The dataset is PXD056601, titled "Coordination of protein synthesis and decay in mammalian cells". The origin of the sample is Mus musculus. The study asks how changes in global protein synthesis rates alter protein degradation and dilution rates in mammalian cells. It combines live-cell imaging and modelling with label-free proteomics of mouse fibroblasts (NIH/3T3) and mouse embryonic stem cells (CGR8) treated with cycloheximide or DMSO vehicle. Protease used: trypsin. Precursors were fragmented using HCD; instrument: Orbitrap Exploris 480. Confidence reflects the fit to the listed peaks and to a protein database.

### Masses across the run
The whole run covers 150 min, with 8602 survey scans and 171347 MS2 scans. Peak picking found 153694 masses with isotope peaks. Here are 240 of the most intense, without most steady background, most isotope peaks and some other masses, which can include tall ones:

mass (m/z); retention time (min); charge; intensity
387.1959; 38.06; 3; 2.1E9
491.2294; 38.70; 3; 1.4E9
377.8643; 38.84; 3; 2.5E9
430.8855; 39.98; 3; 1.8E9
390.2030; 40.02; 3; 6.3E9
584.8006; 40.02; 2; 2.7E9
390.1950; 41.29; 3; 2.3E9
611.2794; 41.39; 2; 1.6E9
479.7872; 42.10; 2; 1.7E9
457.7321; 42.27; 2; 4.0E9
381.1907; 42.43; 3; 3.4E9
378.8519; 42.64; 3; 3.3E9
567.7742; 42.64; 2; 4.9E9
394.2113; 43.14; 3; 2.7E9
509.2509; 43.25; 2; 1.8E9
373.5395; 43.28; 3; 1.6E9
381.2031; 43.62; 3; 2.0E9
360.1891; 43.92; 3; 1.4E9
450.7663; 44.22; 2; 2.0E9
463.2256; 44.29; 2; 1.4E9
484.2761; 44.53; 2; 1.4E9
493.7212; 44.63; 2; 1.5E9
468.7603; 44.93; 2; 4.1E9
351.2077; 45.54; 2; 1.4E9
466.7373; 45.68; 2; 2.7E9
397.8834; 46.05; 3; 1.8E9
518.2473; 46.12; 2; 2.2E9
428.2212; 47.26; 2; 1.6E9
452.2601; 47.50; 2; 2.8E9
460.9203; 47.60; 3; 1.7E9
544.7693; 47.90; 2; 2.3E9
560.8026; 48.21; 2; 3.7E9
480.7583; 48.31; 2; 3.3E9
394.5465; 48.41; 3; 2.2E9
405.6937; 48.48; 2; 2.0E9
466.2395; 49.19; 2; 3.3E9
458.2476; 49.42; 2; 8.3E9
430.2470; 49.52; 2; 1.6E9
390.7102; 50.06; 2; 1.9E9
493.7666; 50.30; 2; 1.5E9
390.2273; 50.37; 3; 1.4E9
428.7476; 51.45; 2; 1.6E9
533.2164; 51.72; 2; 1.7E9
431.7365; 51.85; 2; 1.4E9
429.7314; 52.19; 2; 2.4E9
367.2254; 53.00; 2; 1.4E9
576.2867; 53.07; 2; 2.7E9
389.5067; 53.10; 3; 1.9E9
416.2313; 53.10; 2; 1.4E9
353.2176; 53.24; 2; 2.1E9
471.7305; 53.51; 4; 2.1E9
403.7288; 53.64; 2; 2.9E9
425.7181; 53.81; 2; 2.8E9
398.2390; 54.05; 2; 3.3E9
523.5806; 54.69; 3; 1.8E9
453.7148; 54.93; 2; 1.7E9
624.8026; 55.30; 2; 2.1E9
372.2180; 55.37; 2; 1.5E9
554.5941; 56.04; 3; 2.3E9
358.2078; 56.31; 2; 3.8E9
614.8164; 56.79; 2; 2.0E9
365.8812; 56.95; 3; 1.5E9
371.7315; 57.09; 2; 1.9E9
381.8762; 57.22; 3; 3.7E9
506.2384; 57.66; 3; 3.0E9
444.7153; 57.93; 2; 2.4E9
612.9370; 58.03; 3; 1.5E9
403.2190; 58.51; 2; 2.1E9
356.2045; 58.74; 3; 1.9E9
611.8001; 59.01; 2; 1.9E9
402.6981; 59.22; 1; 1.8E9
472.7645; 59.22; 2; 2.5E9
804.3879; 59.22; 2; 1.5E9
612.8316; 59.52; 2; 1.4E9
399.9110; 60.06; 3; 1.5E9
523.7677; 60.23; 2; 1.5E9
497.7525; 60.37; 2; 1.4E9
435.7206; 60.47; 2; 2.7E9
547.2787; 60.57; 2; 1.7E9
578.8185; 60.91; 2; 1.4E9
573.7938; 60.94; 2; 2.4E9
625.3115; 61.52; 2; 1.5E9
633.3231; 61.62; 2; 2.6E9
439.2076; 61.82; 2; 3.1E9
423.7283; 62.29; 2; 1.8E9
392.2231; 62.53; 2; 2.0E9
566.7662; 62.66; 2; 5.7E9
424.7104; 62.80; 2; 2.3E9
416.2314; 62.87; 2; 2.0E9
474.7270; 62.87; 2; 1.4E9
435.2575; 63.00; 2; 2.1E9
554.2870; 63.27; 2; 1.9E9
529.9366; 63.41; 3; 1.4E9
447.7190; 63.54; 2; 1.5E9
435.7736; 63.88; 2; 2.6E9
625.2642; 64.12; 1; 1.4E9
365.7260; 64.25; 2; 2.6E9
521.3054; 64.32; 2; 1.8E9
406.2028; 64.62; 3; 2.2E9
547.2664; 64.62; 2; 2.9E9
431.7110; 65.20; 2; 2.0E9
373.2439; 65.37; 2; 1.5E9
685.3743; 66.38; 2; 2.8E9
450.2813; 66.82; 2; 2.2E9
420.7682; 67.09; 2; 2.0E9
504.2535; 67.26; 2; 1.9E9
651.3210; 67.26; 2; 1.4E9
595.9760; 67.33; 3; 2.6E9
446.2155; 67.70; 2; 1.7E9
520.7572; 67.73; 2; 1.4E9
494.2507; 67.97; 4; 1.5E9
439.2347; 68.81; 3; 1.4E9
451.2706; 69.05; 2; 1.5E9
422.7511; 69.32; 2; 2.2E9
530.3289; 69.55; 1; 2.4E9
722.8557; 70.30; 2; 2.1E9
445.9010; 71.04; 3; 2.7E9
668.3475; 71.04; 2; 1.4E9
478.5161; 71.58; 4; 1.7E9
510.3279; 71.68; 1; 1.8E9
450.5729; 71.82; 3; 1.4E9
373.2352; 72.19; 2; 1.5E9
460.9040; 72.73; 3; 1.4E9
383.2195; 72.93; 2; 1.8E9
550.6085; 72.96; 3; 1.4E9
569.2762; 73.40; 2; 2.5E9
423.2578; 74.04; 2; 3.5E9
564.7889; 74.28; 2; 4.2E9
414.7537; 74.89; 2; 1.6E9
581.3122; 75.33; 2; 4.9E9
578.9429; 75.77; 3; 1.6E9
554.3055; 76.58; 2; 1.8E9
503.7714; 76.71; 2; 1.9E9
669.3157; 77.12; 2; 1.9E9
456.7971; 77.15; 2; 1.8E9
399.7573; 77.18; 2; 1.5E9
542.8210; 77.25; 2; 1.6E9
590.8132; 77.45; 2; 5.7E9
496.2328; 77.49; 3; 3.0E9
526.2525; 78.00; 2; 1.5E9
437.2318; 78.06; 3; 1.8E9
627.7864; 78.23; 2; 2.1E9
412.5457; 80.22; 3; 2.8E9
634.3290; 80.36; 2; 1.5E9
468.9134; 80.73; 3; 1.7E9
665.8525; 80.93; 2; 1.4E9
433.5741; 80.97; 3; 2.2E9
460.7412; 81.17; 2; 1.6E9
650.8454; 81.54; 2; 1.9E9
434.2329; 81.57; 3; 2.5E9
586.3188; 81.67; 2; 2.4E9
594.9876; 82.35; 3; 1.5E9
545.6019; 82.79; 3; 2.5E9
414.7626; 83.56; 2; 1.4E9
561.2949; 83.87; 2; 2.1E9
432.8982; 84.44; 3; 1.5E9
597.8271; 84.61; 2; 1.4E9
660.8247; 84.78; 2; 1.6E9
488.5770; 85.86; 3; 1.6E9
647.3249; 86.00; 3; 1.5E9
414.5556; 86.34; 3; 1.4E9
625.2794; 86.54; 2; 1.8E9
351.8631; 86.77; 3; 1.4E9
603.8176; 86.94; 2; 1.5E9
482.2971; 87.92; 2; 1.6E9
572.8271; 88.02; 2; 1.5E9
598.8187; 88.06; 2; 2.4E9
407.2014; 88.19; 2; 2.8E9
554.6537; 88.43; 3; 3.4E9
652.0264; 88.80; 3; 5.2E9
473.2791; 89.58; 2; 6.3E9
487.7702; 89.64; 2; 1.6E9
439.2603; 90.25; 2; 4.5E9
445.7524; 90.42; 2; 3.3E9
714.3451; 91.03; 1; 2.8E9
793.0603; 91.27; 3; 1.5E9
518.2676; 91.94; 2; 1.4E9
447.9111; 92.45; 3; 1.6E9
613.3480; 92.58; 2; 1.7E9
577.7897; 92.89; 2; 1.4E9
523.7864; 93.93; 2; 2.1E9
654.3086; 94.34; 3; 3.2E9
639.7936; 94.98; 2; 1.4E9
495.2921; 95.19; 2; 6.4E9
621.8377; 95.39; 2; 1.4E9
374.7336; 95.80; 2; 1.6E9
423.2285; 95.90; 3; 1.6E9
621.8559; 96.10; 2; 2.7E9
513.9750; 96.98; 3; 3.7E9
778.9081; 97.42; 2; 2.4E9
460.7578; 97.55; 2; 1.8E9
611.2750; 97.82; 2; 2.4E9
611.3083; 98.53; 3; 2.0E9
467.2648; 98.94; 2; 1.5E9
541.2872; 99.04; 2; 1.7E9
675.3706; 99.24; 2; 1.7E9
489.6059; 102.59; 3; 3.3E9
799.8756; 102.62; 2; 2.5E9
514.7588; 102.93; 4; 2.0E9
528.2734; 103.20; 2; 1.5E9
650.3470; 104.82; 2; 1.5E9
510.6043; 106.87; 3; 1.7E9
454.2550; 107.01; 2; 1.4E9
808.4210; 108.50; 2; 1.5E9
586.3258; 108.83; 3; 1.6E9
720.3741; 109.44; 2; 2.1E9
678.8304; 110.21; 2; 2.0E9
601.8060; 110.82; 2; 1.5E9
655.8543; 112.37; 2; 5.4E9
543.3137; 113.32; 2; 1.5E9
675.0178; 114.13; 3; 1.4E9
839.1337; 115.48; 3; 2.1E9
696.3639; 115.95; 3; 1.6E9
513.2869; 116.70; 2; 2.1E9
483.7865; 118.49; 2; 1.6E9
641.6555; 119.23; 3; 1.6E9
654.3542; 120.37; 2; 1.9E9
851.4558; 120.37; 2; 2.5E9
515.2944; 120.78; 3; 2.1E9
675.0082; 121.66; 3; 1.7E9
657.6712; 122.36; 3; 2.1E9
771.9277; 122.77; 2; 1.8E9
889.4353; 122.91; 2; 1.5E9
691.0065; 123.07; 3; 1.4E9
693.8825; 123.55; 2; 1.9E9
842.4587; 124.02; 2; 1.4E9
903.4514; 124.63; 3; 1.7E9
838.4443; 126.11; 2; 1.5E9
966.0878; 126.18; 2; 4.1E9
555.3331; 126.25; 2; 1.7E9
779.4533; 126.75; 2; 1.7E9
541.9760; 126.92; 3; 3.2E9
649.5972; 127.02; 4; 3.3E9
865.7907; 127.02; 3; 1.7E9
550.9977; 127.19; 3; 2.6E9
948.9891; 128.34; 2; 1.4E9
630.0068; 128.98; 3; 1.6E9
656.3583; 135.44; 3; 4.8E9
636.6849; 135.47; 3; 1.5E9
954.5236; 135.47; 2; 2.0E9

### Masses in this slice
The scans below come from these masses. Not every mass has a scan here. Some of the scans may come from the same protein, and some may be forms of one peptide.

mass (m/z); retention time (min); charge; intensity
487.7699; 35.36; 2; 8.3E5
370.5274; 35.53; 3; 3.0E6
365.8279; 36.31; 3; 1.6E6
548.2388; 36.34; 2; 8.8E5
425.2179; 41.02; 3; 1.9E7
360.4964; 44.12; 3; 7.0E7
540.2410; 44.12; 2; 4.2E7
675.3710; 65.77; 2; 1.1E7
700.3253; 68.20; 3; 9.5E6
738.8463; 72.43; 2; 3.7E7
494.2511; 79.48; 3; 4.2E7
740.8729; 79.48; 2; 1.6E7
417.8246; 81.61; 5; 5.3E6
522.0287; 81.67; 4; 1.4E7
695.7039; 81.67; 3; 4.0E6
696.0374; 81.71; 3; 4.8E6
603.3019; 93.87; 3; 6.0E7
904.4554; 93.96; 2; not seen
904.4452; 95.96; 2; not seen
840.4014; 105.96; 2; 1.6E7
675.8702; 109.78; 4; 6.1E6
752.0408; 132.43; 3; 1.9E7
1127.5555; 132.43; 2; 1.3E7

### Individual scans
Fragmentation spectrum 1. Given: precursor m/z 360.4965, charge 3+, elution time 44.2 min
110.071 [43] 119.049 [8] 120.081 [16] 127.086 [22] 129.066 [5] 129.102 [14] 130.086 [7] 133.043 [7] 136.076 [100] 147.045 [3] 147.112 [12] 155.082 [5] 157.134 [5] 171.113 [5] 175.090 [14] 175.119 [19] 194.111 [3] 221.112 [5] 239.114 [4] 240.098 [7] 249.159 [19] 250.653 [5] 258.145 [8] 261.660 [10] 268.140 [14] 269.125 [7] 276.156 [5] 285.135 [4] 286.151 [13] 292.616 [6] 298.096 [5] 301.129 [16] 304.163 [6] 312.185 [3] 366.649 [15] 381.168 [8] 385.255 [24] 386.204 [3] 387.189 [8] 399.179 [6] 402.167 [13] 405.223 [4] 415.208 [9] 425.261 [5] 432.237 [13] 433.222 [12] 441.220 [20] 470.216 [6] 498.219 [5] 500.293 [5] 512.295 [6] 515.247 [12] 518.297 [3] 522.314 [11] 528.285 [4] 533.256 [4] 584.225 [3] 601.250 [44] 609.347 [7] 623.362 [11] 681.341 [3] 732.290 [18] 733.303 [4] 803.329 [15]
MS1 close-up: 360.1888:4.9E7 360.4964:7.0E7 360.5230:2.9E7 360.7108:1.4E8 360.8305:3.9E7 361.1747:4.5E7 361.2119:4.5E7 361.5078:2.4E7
Proposed peptides: {"YIAMC[Carbamidomethyl]HER": "high, 99%"}
Labelled peaks: y1 175.119, y2 304.163, y3 441.220, y3^2 221.112, y4 601.250, y4^2 301.129, y5 732.290, y5^2 366.649, y6 803.329, y6^2 402.167, y2-18 286.151, y4-17 584.225, y4-17^2 292.616, a2 249.159, internal C[Carbamidomethyl]H 298.096, imm. H 110.071, imm. C(cam) 133.043, imm. Y 136.076
Probably mixed in: HFNAPSHIR/3 at m/z 360.19, with b2 285.135, b3 399.179, y3 425.261, b4 470.216, y4 512.295, y5 609.347

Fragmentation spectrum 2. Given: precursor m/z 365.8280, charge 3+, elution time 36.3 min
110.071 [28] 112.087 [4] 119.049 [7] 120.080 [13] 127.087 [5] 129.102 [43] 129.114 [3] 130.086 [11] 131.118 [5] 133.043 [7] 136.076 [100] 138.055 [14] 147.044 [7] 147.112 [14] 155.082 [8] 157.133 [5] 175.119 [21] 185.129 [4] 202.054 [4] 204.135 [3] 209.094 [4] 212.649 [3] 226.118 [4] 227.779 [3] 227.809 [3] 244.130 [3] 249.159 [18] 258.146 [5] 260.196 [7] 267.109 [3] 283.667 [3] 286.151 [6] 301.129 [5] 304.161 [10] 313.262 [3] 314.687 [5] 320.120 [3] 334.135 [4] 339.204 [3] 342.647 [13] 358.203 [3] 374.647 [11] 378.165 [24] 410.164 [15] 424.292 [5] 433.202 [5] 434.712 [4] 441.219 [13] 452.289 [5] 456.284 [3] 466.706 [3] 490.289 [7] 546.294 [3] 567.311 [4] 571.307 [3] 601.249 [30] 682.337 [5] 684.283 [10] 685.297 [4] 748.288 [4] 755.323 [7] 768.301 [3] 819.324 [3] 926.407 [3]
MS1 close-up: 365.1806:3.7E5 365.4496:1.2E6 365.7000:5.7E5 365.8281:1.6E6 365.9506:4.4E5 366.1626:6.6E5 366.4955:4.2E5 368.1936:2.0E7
Relative to scan 1, this peptide measures about 15.99 Da heavier. Shared peaks include scan 1's y1, y2, y3, y4 and y4^2. Shifted by that mass, divided by the ion's charge: scan 1's y5 to 748.288, y5^2 to 374.647, y6 to 819.324, y6^2 to 410.164.
Proposed peptides: {"YIAM[Oxidation]C[Carbamidomethyl]HER": "high, 99%"}
Labelled peaks: y1 175.119, y2 304.161, y3 441.219, y4 601.249, y4^2 301.129, y5 748.288, y5^2 374.647, y6 819.324, y6^2 410.164, y7^2 466.706, y2-18 286.151, y5-64 684.283, y5-64^2 342.647, y6-64 755.323, y6-64^2 378.165, a2 249.159, internal IA-28 157.133, internal IA 185.129, internal HE 267.109, imm. H 110.071, imm. R-17 112.087, imm. R 129.114, imm. C(cam) 133.043, imm. Y 136.076

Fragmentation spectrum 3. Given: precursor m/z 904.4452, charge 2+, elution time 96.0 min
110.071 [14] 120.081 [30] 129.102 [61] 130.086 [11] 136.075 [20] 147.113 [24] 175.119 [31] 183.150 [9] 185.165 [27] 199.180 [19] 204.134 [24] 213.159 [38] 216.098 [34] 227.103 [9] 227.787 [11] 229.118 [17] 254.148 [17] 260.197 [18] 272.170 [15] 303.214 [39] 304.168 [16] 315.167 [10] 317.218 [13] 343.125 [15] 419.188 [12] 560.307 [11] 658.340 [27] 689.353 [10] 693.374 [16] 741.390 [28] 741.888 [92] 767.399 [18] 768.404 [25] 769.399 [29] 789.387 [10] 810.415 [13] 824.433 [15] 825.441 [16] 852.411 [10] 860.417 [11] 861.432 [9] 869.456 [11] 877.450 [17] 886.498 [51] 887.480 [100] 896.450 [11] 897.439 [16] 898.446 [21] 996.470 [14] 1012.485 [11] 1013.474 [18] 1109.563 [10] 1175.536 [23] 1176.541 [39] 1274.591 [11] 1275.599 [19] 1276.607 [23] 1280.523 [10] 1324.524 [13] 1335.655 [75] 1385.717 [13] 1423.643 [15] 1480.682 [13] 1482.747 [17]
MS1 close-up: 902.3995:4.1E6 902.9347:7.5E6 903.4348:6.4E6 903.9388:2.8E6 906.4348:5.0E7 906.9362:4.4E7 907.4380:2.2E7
Proposed peptides: {"KFLQEFYYENELGK": "fairly high, 90%"}
Labelled peaks: y1 147.113, y2 204.134, y3 317.218, y5 560.307, y6 689.353, y7 852.411, y1-18 129.102, y1-17 130.086, imm. F 120.081, imm. Y 136.075

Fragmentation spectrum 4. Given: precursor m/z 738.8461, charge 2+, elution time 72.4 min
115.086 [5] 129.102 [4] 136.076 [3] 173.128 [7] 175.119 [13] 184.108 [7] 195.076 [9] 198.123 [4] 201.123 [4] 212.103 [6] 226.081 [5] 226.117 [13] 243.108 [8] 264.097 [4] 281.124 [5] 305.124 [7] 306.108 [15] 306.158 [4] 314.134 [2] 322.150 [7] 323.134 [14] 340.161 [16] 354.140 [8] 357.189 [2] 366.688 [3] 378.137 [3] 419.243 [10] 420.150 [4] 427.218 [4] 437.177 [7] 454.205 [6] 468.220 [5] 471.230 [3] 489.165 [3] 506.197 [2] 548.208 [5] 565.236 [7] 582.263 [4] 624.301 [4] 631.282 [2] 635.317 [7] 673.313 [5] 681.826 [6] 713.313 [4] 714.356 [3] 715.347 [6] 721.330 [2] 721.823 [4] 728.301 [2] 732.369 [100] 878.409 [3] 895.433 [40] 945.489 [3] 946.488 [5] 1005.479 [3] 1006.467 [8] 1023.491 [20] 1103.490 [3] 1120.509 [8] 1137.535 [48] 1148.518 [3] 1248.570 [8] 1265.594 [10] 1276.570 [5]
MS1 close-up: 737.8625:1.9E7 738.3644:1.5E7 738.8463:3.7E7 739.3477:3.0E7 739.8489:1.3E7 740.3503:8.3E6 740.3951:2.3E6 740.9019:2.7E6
Proposed peptides: {"NPQNQYPSELMR": "high, 99%"}
Labelled peaks: y1 175.119, y2 306.158, y3 419.243, y5 635.317, y6 732.369, y6^2 366.688, y7 895.433, y8 1023.491, y9 1137.535, y10 1265.594, y11^2 681.826, b2 212.103, b3 340.161, b4 454.205, b5 582.263, y6-18 714.356, y6-17 715.347, y7-17 878.409, y8-18 1005.479, y8-17 1006.467, y9-17 1120.509, y10-17 1248.570, y10-18^2 624.301, y11-17^2 673.313, b2-17 195.076, b3-18 322.150, b3-17 323.134, b4-17 437.177, b5-17 565.236, b6-17 728.301, a2 184.108, internal PQ-28 198.123, internal PQ 226.117, internal QN 243.108, internal PSE 314.134, internal PSEL 427.218, internal PQNQ 468.220, internal PQNQY 631.282, imm. Y 136.076

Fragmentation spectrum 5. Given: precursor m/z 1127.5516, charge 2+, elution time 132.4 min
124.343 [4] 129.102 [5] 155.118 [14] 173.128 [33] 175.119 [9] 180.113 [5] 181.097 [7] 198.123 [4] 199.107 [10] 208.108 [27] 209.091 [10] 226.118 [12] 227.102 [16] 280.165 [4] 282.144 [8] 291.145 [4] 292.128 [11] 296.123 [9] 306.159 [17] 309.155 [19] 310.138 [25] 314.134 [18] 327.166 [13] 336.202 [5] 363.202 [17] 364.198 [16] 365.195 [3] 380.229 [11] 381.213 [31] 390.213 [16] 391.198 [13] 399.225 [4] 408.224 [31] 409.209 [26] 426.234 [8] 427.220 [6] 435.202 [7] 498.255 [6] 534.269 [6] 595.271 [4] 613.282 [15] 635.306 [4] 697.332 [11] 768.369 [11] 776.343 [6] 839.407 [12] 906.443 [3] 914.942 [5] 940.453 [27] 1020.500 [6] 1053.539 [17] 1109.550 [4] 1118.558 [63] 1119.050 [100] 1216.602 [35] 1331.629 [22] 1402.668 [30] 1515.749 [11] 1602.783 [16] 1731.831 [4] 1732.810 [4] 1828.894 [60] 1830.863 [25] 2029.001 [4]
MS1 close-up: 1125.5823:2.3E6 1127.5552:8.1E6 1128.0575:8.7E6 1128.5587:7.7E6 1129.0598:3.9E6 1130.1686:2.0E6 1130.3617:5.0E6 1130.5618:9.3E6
Proposed peptides: {"QPTVPESLADYITAAYVEMR": "high, 99%"}
Labelled peaks: y1 175.119, y2 306.159, y3 435.202, y4 534.269, y5 697.332, y6 768.369, y7 839.407, y8 940.453, y9 1053.539, y10 1216.602, y11 1331.629, y12 1402.668, y13 1515.749, y14 1602.783, y15 1731.831, y16^2 914.942, y18 2029.001, b2 226.118, b3 327.166, b4 426.234, b2-18 208.108, b2-17 209.091, b3-18 309.155, b3-17 310.138, b4-18 408.224, b4-17 409.209, b6-17 635.306, b10-18 1020.500, a2 198.123, parent-18^2 1118.558, parent-17^2 1119.050, internal PT-18 181.097, internal PT 199.107, internal PE 227.102, internal PES-18 296.123, internal PES 314.134, internal TVPE 427.220, internal PESLA 498.255, internal PESLAD 613.282

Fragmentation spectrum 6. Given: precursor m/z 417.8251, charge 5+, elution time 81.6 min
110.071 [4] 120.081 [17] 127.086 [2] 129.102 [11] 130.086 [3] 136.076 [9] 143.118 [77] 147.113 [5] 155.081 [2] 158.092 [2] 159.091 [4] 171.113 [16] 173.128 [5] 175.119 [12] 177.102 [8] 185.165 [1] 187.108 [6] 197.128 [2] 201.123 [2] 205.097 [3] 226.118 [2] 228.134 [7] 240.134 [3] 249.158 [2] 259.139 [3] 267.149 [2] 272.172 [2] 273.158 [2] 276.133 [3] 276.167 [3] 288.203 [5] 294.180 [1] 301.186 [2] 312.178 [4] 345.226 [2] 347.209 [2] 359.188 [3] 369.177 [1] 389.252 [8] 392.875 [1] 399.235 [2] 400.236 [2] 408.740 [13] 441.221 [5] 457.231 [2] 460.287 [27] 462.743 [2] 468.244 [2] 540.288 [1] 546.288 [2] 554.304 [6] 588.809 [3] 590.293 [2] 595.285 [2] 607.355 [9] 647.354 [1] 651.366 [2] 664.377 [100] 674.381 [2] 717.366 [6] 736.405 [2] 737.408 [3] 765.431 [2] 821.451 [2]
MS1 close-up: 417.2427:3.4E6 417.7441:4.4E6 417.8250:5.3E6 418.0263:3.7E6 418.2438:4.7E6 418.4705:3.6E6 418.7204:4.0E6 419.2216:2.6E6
Proposed peptides: {"EKEVVNKDVLDVYIEHR": "fairly high, 90%"}
Labelled peaks: y1 175.119, y2 312.178, y3 441.221, y4 554.304, y5 717.366, y5^2 359.188, y1-17 158.092, y7-18^2 457.231, b2-18 240.134, b3-18 369.177, b4-18 468.244, b8-18^2 462.743, imm. H 110.071, imm. Y 136.076

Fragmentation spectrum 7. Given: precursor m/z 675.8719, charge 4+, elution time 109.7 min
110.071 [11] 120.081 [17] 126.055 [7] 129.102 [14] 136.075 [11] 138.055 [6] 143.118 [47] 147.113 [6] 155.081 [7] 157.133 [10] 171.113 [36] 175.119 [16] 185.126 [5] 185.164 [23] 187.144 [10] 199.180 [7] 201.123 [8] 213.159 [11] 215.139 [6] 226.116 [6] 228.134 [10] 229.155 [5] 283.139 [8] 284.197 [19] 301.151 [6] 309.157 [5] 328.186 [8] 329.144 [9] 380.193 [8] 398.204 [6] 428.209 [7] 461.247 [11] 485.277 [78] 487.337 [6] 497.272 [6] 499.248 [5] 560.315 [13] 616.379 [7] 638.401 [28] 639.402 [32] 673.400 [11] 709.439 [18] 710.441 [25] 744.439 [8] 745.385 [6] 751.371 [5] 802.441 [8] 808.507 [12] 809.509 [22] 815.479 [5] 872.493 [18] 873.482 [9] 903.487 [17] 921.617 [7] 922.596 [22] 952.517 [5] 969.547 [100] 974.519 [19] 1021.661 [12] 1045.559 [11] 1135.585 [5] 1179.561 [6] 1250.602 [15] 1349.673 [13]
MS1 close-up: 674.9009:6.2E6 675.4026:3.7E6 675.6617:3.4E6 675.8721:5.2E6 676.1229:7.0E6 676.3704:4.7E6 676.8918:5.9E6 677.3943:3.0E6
Proposed peptides: {"AVLVDLNGTLHIEDAAVPGAQEALKR": "fairly high, 90%"}
Labelled peaks: y1 175.119, y4 487.337, y5 616.379, y6 744.439, y7 815.479, y8 872.493, y9 969.547, y9^2 485.277, y20^2 1045.559, b2 171.113, b3 284.197, y9-17 952.517, a2 143.118, internal PGA 226.116, internal LVD 328.186, internal AQE 329.144, internal HIE 380.193, imm. H 110.071
Probably mixed in: LNEAAAGLNQAATELVQASR/3 at m/z 676.36, with b2 228.134, y4 461.247, b5 499.248, y5 560.315, y6 673.400, y7 802.441, y8 903.487

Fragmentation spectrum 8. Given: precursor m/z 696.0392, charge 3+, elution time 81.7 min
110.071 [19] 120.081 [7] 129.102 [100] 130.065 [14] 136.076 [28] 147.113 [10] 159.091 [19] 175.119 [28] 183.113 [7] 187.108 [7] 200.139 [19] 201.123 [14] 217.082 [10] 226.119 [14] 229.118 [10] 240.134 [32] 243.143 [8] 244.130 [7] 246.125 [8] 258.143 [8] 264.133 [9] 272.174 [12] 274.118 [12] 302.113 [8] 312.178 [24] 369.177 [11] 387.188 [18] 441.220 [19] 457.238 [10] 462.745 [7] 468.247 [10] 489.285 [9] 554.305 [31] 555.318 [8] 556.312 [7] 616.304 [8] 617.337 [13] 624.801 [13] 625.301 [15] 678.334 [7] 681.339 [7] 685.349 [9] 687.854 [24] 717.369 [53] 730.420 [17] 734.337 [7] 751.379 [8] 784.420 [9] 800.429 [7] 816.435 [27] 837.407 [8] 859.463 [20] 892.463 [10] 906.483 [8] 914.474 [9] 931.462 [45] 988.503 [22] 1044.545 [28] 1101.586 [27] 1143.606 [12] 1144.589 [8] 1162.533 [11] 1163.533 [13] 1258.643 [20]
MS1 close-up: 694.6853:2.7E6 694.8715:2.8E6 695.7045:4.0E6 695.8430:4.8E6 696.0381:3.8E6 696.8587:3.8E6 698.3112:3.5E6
Proposed peptides: {"EKEVVNKDVLDVYIEHR with an M+1 precursor": "high, 99%"}
Labelled peaks: y1 175.119, y2 312.178, y3 441.220, y4 554.305, y5 717.369, y6 816.435, y7 931.462, y8 1044.545, y9 1143.606, y10 1258.643, y13^2 800.429, y15^2 914.474, b2 258.143, b3 387.188, b2-18 240.134, b3-18 369.177, b4-18 468.247, b8-18^2 462.745, internal EV-28 201.123, internal EV 229.118, internal KD 244.130, internal VNKD 457.238, imm. H 110.071, imm. Y 136.076

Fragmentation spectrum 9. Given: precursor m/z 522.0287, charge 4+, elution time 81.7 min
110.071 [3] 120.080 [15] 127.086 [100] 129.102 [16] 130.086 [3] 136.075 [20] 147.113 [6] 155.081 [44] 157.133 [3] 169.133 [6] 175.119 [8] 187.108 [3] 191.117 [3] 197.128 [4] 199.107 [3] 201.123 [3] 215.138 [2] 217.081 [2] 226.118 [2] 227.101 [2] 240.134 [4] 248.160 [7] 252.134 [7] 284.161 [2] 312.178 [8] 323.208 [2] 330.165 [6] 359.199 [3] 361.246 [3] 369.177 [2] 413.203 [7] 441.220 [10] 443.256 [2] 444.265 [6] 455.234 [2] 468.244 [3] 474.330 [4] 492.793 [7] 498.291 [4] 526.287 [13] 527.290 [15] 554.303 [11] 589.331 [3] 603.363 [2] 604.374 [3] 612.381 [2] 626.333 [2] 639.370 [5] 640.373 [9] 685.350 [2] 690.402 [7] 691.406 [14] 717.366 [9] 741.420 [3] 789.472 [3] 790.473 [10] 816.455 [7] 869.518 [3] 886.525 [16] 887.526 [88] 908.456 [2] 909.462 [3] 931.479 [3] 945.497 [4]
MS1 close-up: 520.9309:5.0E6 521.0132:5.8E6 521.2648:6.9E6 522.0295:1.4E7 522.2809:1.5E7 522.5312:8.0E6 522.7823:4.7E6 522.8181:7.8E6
Same neutral mass as scan 6, at another charge and at about the same time. Shared peaks include scan 6's y1, y2, y3, y4 and y5.
Proposed peptides: {"EKEVVNKDVLDVYIEHR": "fairly high, 90%"}
Labelled peaks: y1 175.119, y2 312.178, y3 441.220, y4 554.303, y5 717.366, b2-18 240.134, b3-18 369.177, b4-18 468.244, b5-18^2 284.161, b11-18^2 626.333, imm. H 110.071, imm. Y 136.075

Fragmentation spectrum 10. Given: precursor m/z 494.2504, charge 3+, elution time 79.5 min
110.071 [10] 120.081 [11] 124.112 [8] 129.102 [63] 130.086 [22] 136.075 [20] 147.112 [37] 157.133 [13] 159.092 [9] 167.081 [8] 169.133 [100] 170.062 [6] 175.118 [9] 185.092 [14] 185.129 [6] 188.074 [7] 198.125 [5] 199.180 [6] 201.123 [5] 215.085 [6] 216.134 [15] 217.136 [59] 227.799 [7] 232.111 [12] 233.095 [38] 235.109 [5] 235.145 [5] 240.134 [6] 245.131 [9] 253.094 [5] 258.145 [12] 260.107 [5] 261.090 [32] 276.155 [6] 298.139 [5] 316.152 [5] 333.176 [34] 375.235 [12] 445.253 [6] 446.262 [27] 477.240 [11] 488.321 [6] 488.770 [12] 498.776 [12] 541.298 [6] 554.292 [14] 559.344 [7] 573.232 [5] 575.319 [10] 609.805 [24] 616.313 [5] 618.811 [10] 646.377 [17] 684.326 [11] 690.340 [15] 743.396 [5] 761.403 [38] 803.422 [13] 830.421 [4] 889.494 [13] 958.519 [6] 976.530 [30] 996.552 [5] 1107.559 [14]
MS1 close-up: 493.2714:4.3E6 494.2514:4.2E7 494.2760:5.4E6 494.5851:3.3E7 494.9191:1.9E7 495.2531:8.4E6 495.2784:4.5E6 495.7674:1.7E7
Proposed peptides: {"LMEMSKDSLLGEK": "high, 99%"}
Labelled peaks: y1 147.112, y2 276.155, y3 333.176, y4 446.262, y5 559.344, y6 646.377, y7 761.403, y8 889.494, y8^2 445.253, y9 976.530, y9^2 488.770, y10 1107.559, y10^2 554.292, y11^2 618.811, y12^2 684.326, b2 245.131, y1-18 129.102, y1-17 130.086, y2-18 258.145, y3-17 316.152, y7-18 743.396, y9-18 958.519, y11-18^2 609.805, a2 217.136, internal SK-18 198.125, internal SL 201.123, internal SK 216.134, internal ME-28 233.095, internal ME 261.090

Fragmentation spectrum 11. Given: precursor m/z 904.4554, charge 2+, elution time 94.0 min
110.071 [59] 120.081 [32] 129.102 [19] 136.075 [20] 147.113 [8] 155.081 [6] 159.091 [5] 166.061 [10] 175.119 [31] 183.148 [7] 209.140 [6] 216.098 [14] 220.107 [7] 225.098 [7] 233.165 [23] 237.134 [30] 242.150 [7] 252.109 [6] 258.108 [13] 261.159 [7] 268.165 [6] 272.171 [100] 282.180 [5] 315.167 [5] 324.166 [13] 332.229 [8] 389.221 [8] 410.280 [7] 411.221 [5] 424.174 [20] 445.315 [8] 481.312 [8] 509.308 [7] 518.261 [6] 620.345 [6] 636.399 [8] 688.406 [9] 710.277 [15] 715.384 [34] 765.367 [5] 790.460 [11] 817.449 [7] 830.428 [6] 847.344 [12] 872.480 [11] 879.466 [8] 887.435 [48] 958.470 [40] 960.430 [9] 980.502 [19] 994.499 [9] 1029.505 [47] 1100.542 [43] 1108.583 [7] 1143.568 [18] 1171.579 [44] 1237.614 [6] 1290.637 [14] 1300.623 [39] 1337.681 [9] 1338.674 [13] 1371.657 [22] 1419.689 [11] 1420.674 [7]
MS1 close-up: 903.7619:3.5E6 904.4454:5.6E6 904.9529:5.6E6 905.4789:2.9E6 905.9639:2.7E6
Proposed peptides: {"FLQEFYYENELGKK": "fairly high, 90%"}
Labelled peaks: y1 147.113, y3 332.229, y4 445.315, y6 688.406, y7 817.449, y8 980.502, y9 1143.568, y10 1290.637, y11 1419.689, b2 261.159, b3 389.221, b4 518.261, y1-18 129.102, y12-18^2 765.367, a2 233.165, imm. F 120.081, imm. Y 136.075
Probably mixed in: GLGPLAEAAAAGDGAAAAGAAR/2 at m/z 904.97, with y1 175.119, b6 509.308, y9 715.384, y11 887.435, y12 958.470, y13 1029.505, y14 1100.542, y15 1171.579, y16 1300.623, y17 1371.657

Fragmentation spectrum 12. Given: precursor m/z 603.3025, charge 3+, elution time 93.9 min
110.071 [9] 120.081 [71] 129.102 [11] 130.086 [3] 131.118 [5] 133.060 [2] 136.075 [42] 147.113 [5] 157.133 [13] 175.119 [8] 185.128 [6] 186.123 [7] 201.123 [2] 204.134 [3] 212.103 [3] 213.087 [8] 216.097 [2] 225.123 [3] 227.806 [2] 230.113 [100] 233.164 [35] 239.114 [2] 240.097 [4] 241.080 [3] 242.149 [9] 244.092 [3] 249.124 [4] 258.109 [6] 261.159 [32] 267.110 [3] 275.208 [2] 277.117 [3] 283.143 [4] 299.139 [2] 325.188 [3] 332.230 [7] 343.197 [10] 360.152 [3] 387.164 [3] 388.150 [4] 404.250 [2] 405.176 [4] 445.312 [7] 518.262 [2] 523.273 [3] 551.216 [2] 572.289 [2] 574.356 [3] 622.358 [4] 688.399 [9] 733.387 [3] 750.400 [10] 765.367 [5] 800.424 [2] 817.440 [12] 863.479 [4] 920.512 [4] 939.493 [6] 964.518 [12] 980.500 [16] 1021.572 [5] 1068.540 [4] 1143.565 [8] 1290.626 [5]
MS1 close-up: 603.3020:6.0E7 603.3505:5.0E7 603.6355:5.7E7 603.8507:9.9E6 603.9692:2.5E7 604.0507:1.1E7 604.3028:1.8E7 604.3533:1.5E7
The same neutral mass as scan 11, at another charge and at about the same time. Recurring here: that scan's y1, y3, y4, y6, y7, y8, y9 and y10.
Proposed peptides: {"FLQEFYYENELGKK": "high, 99%"}
Labelled peaks: y1 147.113, y2 275.208, y3 332.230, y4 445.312, y5 574.356, y6 688.399, y7 817.440, y8 980.500, y9 1143.565, y9^2 572.289, y10 1290.626, b2 261.159, b4 518.262, y1-18 129.102, y1-17 130.086, y7-17 800.424, y12-18^2 765.367, a2 233.164, internal GK 186.123, internal EN-28 216.097, internal QE-28 230.113, internal QE-18 240.097, internal LQ 242.149, internal EN 244.092, internal EF-28 249.124, internal QE 258.109, internal EF 277.117, internal QEF-18 387.164, internal QEF 405.176, imm. F 120.081, imm. Y 136.075

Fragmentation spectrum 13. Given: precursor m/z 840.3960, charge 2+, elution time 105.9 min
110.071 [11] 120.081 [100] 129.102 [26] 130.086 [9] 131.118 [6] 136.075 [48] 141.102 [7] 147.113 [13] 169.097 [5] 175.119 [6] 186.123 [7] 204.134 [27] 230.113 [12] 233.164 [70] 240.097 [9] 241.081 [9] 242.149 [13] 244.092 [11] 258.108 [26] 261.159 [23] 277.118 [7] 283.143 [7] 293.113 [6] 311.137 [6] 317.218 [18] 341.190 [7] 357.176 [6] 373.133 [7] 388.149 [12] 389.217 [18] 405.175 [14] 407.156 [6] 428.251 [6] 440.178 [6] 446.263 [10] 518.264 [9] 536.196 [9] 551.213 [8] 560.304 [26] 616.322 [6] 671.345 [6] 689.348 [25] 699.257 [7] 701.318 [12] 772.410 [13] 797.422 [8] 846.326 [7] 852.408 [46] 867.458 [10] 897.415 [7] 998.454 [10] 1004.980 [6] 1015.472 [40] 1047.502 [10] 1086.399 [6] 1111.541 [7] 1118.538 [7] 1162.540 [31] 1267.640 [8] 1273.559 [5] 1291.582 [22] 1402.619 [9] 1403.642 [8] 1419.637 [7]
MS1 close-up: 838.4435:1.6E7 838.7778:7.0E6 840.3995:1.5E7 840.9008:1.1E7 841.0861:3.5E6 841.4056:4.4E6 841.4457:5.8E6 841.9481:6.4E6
Compared with scan 3, this peptide measures about 128.10 Da lighter. The peaks in common include scan 3's y1, y2, y3, y5, y6 and y7.
Proposed peptides: {"FLQEFYYENELGK": "high, 99%"}
Labelled peaks: y1 147.113, y2 204.134, y3 317.218, y4 446.263, y5 560.304, y6 689.348, y7 852.408, y8 1015.472, y9 1162.540, y10 1291.582, y11 1419.637, b2 261.159, b3 389.217, b4 518.264, y1-18 129.102, y1-17 130.086, y2-18 186.123, y4-18 428.251, y8-17 998.454, y11-17 1402.619, y11-18^2 701.318, a2 233.164, internal QE-28 230.113, internal QE-18 240.097, internal LQ 242.149, internal EN 244.092, internal QE 258.108, internal EF 277.118, internal FY-28 283.143, internal YE 293.113, internal FY 311.137, internal NEL 357.176, internal ENE 373.133, internal QEF 405.175, internal YEN 407.156, internal EFY 440.178, internal YENE 536.196, imm. F 120.081, imm. Y 136.075

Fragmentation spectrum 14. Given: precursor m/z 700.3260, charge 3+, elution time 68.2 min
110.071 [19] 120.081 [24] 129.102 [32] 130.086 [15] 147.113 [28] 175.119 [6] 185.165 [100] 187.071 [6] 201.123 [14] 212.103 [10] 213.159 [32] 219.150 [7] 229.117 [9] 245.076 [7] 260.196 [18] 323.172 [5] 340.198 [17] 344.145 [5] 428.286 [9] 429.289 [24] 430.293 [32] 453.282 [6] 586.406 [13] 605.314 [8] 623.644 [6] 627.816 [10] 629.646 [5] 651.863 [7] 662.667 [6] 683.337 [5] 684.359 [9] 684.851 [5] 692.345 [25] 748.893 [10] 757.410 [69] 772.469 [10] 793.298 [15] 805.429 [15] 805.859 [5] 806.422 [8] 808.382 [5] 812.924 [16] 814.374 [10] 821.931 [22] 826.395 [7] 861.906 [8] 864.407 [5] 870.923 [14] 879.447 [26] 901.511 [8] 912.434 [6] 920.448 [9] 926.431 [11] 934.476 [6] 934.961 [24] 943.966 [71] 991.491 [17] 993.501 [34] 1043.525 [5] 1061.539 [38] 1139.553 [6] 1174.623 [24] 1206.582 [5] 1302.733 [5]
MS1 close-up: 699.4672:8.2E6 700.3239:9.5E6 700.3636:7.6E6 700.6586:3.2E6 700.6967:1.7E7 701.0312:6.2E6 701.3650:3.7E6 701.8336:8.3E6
Proposed peptides: {"MTKSDDDVSGAGELSSEELK with an M+1 precursor": "fairly high, 90%"}
Labelled peaks: y1 147.113, y2 260.196, y5 605.314, y6 692.345, y7 805.429, y8 934.476, y9 991.491, y12 1206.582, b7 793.298, y1-18 129.102, y1-17 130.086

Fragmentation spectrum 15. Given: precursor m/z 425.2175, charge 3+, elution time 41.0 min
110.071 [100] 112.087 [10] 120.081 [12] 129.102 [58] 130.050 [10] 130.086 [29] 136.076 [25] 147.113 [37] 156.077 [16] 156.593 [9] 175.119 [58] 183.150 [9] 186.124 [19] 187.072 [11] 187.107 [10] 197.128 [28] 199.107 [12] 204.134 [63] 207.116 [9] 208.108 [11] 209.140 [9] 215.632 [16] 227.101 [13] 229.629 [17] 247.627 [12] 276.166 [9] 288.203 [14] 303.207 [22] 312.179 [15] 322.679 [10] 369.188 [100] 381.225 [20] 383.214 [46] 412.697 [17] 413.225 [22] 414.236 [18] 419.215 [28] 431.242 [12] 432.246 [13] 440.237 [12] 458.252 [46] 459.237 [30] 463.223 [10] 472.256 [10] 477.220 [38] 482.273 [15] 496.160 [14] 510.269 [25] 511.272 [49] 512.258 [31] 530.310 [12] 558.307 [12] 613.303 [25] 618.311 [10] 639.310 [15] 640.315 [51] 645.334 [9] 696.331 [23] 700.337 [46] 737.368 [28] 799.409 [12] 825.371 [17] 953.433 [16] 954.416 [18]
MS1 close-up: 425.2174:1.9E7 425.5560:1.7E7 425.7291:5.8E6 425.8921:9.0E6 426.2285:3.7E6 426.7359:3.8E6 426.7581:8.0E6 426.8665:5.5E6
Proposed peptides: no confident match

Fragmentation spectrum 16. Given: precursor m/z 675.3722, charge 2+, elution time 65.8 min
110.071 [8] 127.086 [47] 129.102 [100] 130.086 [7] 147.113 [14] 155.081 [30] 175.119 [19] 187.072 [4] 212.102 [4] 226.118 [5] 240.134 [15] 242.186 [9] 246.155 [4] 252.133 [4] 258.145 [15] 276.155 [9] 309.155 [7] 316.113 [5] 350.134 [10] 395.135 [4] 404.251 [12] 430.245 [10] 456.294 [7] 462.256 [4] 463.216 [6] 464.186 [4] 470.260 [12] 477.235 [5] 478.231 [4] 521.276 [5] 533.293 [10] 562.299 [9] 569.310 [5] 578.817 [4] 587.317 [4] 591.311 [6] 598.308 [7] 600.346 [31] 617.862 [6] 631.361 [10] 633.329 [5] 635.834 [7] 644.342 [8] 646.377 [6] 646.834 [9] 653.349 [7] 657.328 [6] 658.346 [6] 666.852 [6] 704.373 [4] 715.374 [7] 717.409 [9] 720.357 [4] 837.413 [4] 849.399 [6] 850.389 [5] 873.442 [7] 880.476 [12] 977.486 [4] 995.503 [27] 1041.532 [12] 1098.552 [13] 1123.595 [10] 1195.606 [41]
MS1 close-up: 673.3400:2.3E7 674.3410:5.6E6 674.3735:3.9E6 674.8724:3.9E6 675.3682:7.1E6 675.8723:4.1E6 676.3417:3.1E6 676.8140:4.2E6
Proposed peptides: {"[Acetyl]-ALKDYAIEKEK": "fairly high, 90%"}
Labelled peaks: y1 147.113, y2 276.155, y3 404.251, y4 533.293, y5 646.377, y6 717.409, y7 880.476, y8 995.503, y9 1123.595, y9^2 562.299, b4 470.260, b5 633.329, y1-18 129.102, y1-17 130.086, y2-18 258.145, y8-18 977.486, parent-17^2 666.852, internal DYA 350.134, internal DYAI 463.216, internal YAIE 477.235, internal KDYA 478.231

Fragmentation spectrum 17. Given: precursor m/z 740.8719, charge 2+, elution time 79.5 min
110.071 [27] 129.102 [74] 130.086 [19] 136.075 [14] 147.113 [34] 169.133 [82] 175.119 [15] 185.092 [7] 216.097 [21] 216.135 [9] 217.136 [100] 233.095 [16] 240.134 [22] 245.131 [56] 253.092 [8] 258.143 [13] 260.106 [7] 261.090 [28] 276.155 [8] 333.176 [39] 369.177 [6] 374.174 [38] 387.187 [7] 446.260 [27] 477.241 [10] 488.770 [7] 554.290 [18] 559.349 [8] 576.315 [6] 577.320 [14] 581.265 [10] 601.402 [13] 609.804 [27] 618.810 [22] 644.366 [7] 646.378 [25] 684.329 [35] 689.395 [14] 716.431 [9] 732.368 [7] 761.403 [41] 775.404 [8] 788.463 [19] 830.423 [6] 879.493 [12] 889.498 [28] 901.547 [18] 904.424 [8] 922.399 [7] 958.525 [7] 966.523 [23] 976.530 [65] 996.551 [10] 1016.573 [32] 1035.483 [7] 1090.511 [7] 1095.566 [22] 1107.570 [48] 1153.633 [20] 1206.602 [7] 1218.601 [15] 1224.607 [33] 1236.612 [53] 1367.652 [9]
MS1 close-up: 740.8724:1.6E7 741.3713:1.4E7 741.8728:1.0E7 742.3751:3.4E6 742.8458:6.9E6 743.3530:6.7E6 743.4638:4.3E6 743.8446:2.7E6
The same neutral mass as scan 10, in a different charge state and at about the same time. Shared peaks include scan 10's y7, y8, y9, y9^2, y10, y10^2, y11^2 and y12^2.
Proposed peptides: {"LMEMSKDSLLGEK": "high, 99%"}
Labelled peaks: y1 147.113, y2 276.155, y3 333.176, y4 446.260, y5 559.349, y6 646.378, y7 761.403, y8 889.498, y9 976.530, y9^2 488.770, y10 1107.570, y10^2 554.290, y11 1236.612, y11^2 618.810, y12 1367.652, y12^2 684.329, b2 245.131, b3 374.174, b8 922.399, b9 1035.483, y1-18 129.102, y1-17 130.086, y2-18 258.143, y9-18 958.525, y11-18 1218.601, y11-18^2 609.804, a2 217.136, internal SK 216.135, internal ME-28 233.095, internal ME 261.090
Probably mixed in: EKEESYDLILSR/2 at m/z 741.38, with y1 175.119, b3 387.187, y5 601.402, y6 716.431, y7 879.493, y8 966.523, y9 1095.566, y10 1224.607

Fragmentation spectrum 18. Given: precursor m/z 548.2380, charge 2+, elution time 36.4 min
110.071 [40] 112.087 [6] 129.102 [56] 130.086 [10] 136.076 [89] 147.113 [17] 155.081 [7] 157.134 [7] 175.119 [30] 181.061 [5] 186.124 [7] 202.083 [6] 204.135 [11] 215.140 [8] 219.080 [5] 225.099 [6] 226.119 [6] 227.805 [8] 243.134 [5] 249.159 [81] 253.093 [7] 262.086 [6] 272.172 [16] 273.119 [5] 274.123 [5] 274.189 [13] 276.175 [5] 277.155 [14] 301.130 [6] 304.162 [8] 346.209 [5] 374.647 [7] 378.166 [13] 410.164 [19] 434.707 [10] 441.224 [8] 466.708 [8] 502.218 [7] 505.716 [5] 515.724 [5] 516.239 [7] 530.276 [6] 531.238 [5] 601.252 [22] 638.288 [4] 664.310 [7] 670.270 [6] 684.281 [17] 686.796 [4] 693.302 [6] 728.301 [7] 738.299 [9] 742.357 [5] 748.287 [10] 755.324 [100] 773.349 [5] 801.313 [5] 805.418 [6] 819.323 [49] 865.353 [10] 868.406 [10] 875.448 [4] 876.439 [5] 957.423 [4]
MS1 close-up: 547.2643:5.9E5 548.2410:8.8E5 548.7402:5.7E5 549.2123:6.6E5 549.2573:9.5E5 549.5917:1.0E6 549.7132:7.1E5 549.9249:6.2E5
The same neutral mass as scan 2, at another charge and at about the same time. The peaks in common include scan 2's y3, y4, y4^2, y5, y5^2, y6, y6^2 and y7^2.
Proposed peptides: {"YIAM[Oxidation]C[Carbamidomethyl]HER": "high, 99%"}
Labelled peaks: y1 175.119, y2 304.162, y3 441.224, y4 601.252, y4^2 301.130, y5 748.287, y5^2 374.647, y6 819.323, y6^2 410.164, y7^2 466.708, b2 277.155, y6-64 755.324, y6-18 801.313, y6-64^2 378.166, y7-64 868.406, y7-64^2 434.707, a2 249.159, parent-64^2 516.239, internal AM[Oxidation] 219.080, imm. H 110.071, imm. R-17 112.087, imm. Y 136.076

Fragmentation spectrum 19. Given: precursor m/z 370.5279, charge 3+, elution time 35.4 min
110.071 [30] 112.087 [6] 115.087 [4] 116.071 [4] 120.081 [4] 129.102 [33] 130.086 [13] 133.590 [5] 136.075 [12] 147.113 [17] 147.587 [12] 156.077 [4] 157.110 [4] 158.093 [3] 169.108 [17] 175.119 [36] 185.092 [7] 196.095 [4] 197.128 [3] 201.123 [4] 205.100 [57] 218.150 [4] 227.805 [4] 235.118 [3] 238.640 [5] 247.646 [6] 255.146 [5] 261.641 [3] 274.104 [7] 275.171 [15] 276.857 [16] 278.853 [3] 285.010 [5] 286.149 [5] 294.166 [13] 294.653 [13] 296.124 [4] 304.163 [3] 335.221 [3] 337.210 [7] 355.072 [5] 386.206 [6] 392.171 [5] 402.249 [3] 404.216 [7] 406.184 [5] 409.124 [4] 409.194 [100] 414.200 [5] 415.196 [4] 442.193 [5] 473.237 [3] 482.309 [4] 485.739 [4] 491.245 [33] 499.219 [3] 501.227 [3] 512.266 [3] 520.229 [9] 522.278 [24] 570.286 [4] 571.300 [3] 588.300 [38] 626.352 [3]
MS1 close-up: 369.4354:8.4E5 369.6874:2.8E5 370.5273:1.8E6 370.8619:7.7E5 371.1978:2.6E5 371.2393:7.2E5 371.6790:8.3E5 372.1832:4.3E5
Proposed peptides: {"RHDLPSEGAK": "high, 99%"}
Labelled peaks: y1 147.113, y2 218.150, y3 275.171, y4 404.216, y5 491.245, y6 588.300, y6^2 294.653, b2 294.166, b2^2 147.587, b3 409.194, b3^2 205.100, b4 522.278, b4^2 261.641, y1-18 129.102, y1-17 130.086, y2-17 201.123, y4-18 386.206, y5-18 473.237, y6-18 570.286, b3-17 392.171, b3-18^2 196.095, internal PS 185.092, internal SEG 274.104, internal PSEGA 442.193, imm. H 110.071, imm. R-17 112.087

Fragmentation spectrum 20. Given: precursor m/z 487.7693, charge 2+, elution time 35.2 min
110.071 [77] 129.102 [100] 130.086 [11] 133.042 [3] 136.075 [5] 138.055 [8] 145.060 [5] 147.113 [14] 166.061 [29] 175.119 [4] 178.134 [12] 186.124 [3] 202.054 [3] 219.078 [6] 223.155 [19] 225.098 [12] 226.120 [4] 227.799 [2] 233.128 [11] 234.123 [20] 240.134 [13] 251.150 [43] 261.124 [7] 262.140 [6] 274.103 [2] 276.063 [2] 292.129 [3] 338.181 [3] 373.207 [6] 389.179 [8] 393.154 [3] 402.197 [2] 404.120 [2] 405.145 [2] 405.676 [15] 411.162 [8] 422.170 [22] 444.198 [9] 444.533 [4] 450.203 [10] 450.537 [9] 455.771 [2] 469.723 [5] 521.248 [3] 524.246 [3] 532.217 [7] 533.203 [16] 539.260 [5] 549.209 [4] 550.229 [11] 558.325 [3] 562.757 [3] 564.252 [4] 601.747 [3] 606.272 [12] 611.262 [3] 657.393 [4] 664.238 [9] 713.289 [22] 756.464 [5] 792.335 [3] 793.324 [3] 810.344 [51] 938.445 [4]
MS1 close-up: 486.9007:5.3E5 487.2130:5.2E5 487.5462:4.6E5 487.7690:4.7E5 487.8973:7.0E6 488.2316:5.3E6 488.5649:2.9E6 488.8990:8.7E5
Proposed peptides: {"AM[Oxidation]VVGKPEK": "fairly high, 90%"}
Labelled peaks: y1 147.113, y3 373.207, y5 558.325, y6 657.393, y7 756.464, b2 219.078, y1-18 129.102, y1-17 130.086, parent-64^2 455.771
Probably mixed in: LHSGEKPYQC[Carbamidomethyl]DK/3 at m/z 487.90, with b2 251.150, y2 262.140, b3 338.181, y3 422.170, b5 524.246, y4 550.229, y5 713.289, y6 810.344, y7 938.445

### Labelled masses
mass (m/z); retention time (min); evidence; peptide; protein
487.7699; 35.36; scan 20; AM[Oxidation]VVGKPEK; Hdhd2
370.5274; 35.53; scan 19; RHDLPSEGAK; Cblb
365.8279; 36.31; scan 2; YIAM[Oxidation]C[Carbamidomethyl]HER; Mcm7
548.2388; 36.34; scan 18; YIAM[Oxidation]C[Carbamidomethyl]HER; Mcm7
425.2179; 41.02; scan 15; not assigned; -
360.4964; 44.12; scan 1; YIAMC[Carbamidomethyl]HER; Mcm7
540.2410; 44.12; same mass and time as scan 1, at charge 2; YIAMC[Carbamidomethyl]HER; Mcm7
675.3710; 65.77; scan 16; [Acetyl]-ALKDYAIEKEK; Mcm7
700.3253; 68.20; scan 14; MTKSDDDVSGAGELSSEELK with an M+1 precursor; Mcm7
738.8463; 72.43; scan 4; NPQNQYPSELMR; Mcm7
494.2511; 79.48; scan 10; LMEMSKDSLLGEK; Mcm7
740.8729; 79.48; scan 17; LMEMSKDSLLGEK; Mcm7
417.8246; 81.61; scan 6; EKEVVNKDVLDVYIEHR; Mcm7
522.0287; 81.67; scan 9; EKEVVNKDVLDVYIEHR; Mcm7
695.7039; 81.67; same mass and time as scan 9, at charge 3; EKEVVNKDVLDVYIEHR; Mcm7
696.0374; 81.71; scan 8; EKEVVNKDVLDVYIEHR with an M+1 precursor; Mcm7
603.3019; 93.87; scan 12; FLQEFYYENELGKK; Mcm7
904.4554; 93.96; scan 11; FLQEFYYENELGKK; Mcm7
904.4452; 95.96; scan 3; KFLQEFYYENELGK; Mcm7
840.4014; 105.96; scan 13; FLQEFYYENELGK; Mcm7
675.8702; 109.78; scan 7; AVLVDLNGTLHIEDAAVPGAQEALKR; Hdhd2
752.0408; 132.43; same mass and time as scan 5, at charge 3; QPTVPESLADYITAAYVEMR; Mcm7
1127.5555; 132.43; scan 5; QPTVPESLADYITAAYVEMR; Mcm7

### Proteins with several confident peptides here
- Scans 1, 2, 3, 4, 5, 6, 8, 9, 10, 11, 12, 13, 14, 16, 17 and 18: 10 peptides of DNA replication licensing factor MCM7 (Mcm7, Q61881). These scans cover residues 2-12, 15-29, 90-106, 121-132, 306-325, 562-589 and 636-648 of its 719 residues.
- Scans 7 and 20: 2 peptides of Haloacid dehalogenase-like hydrolase domain-containing protein 2 (Hdhd2, Q3UGR5). These scans cover residues 9-34 and 174-182 of its 259 residues.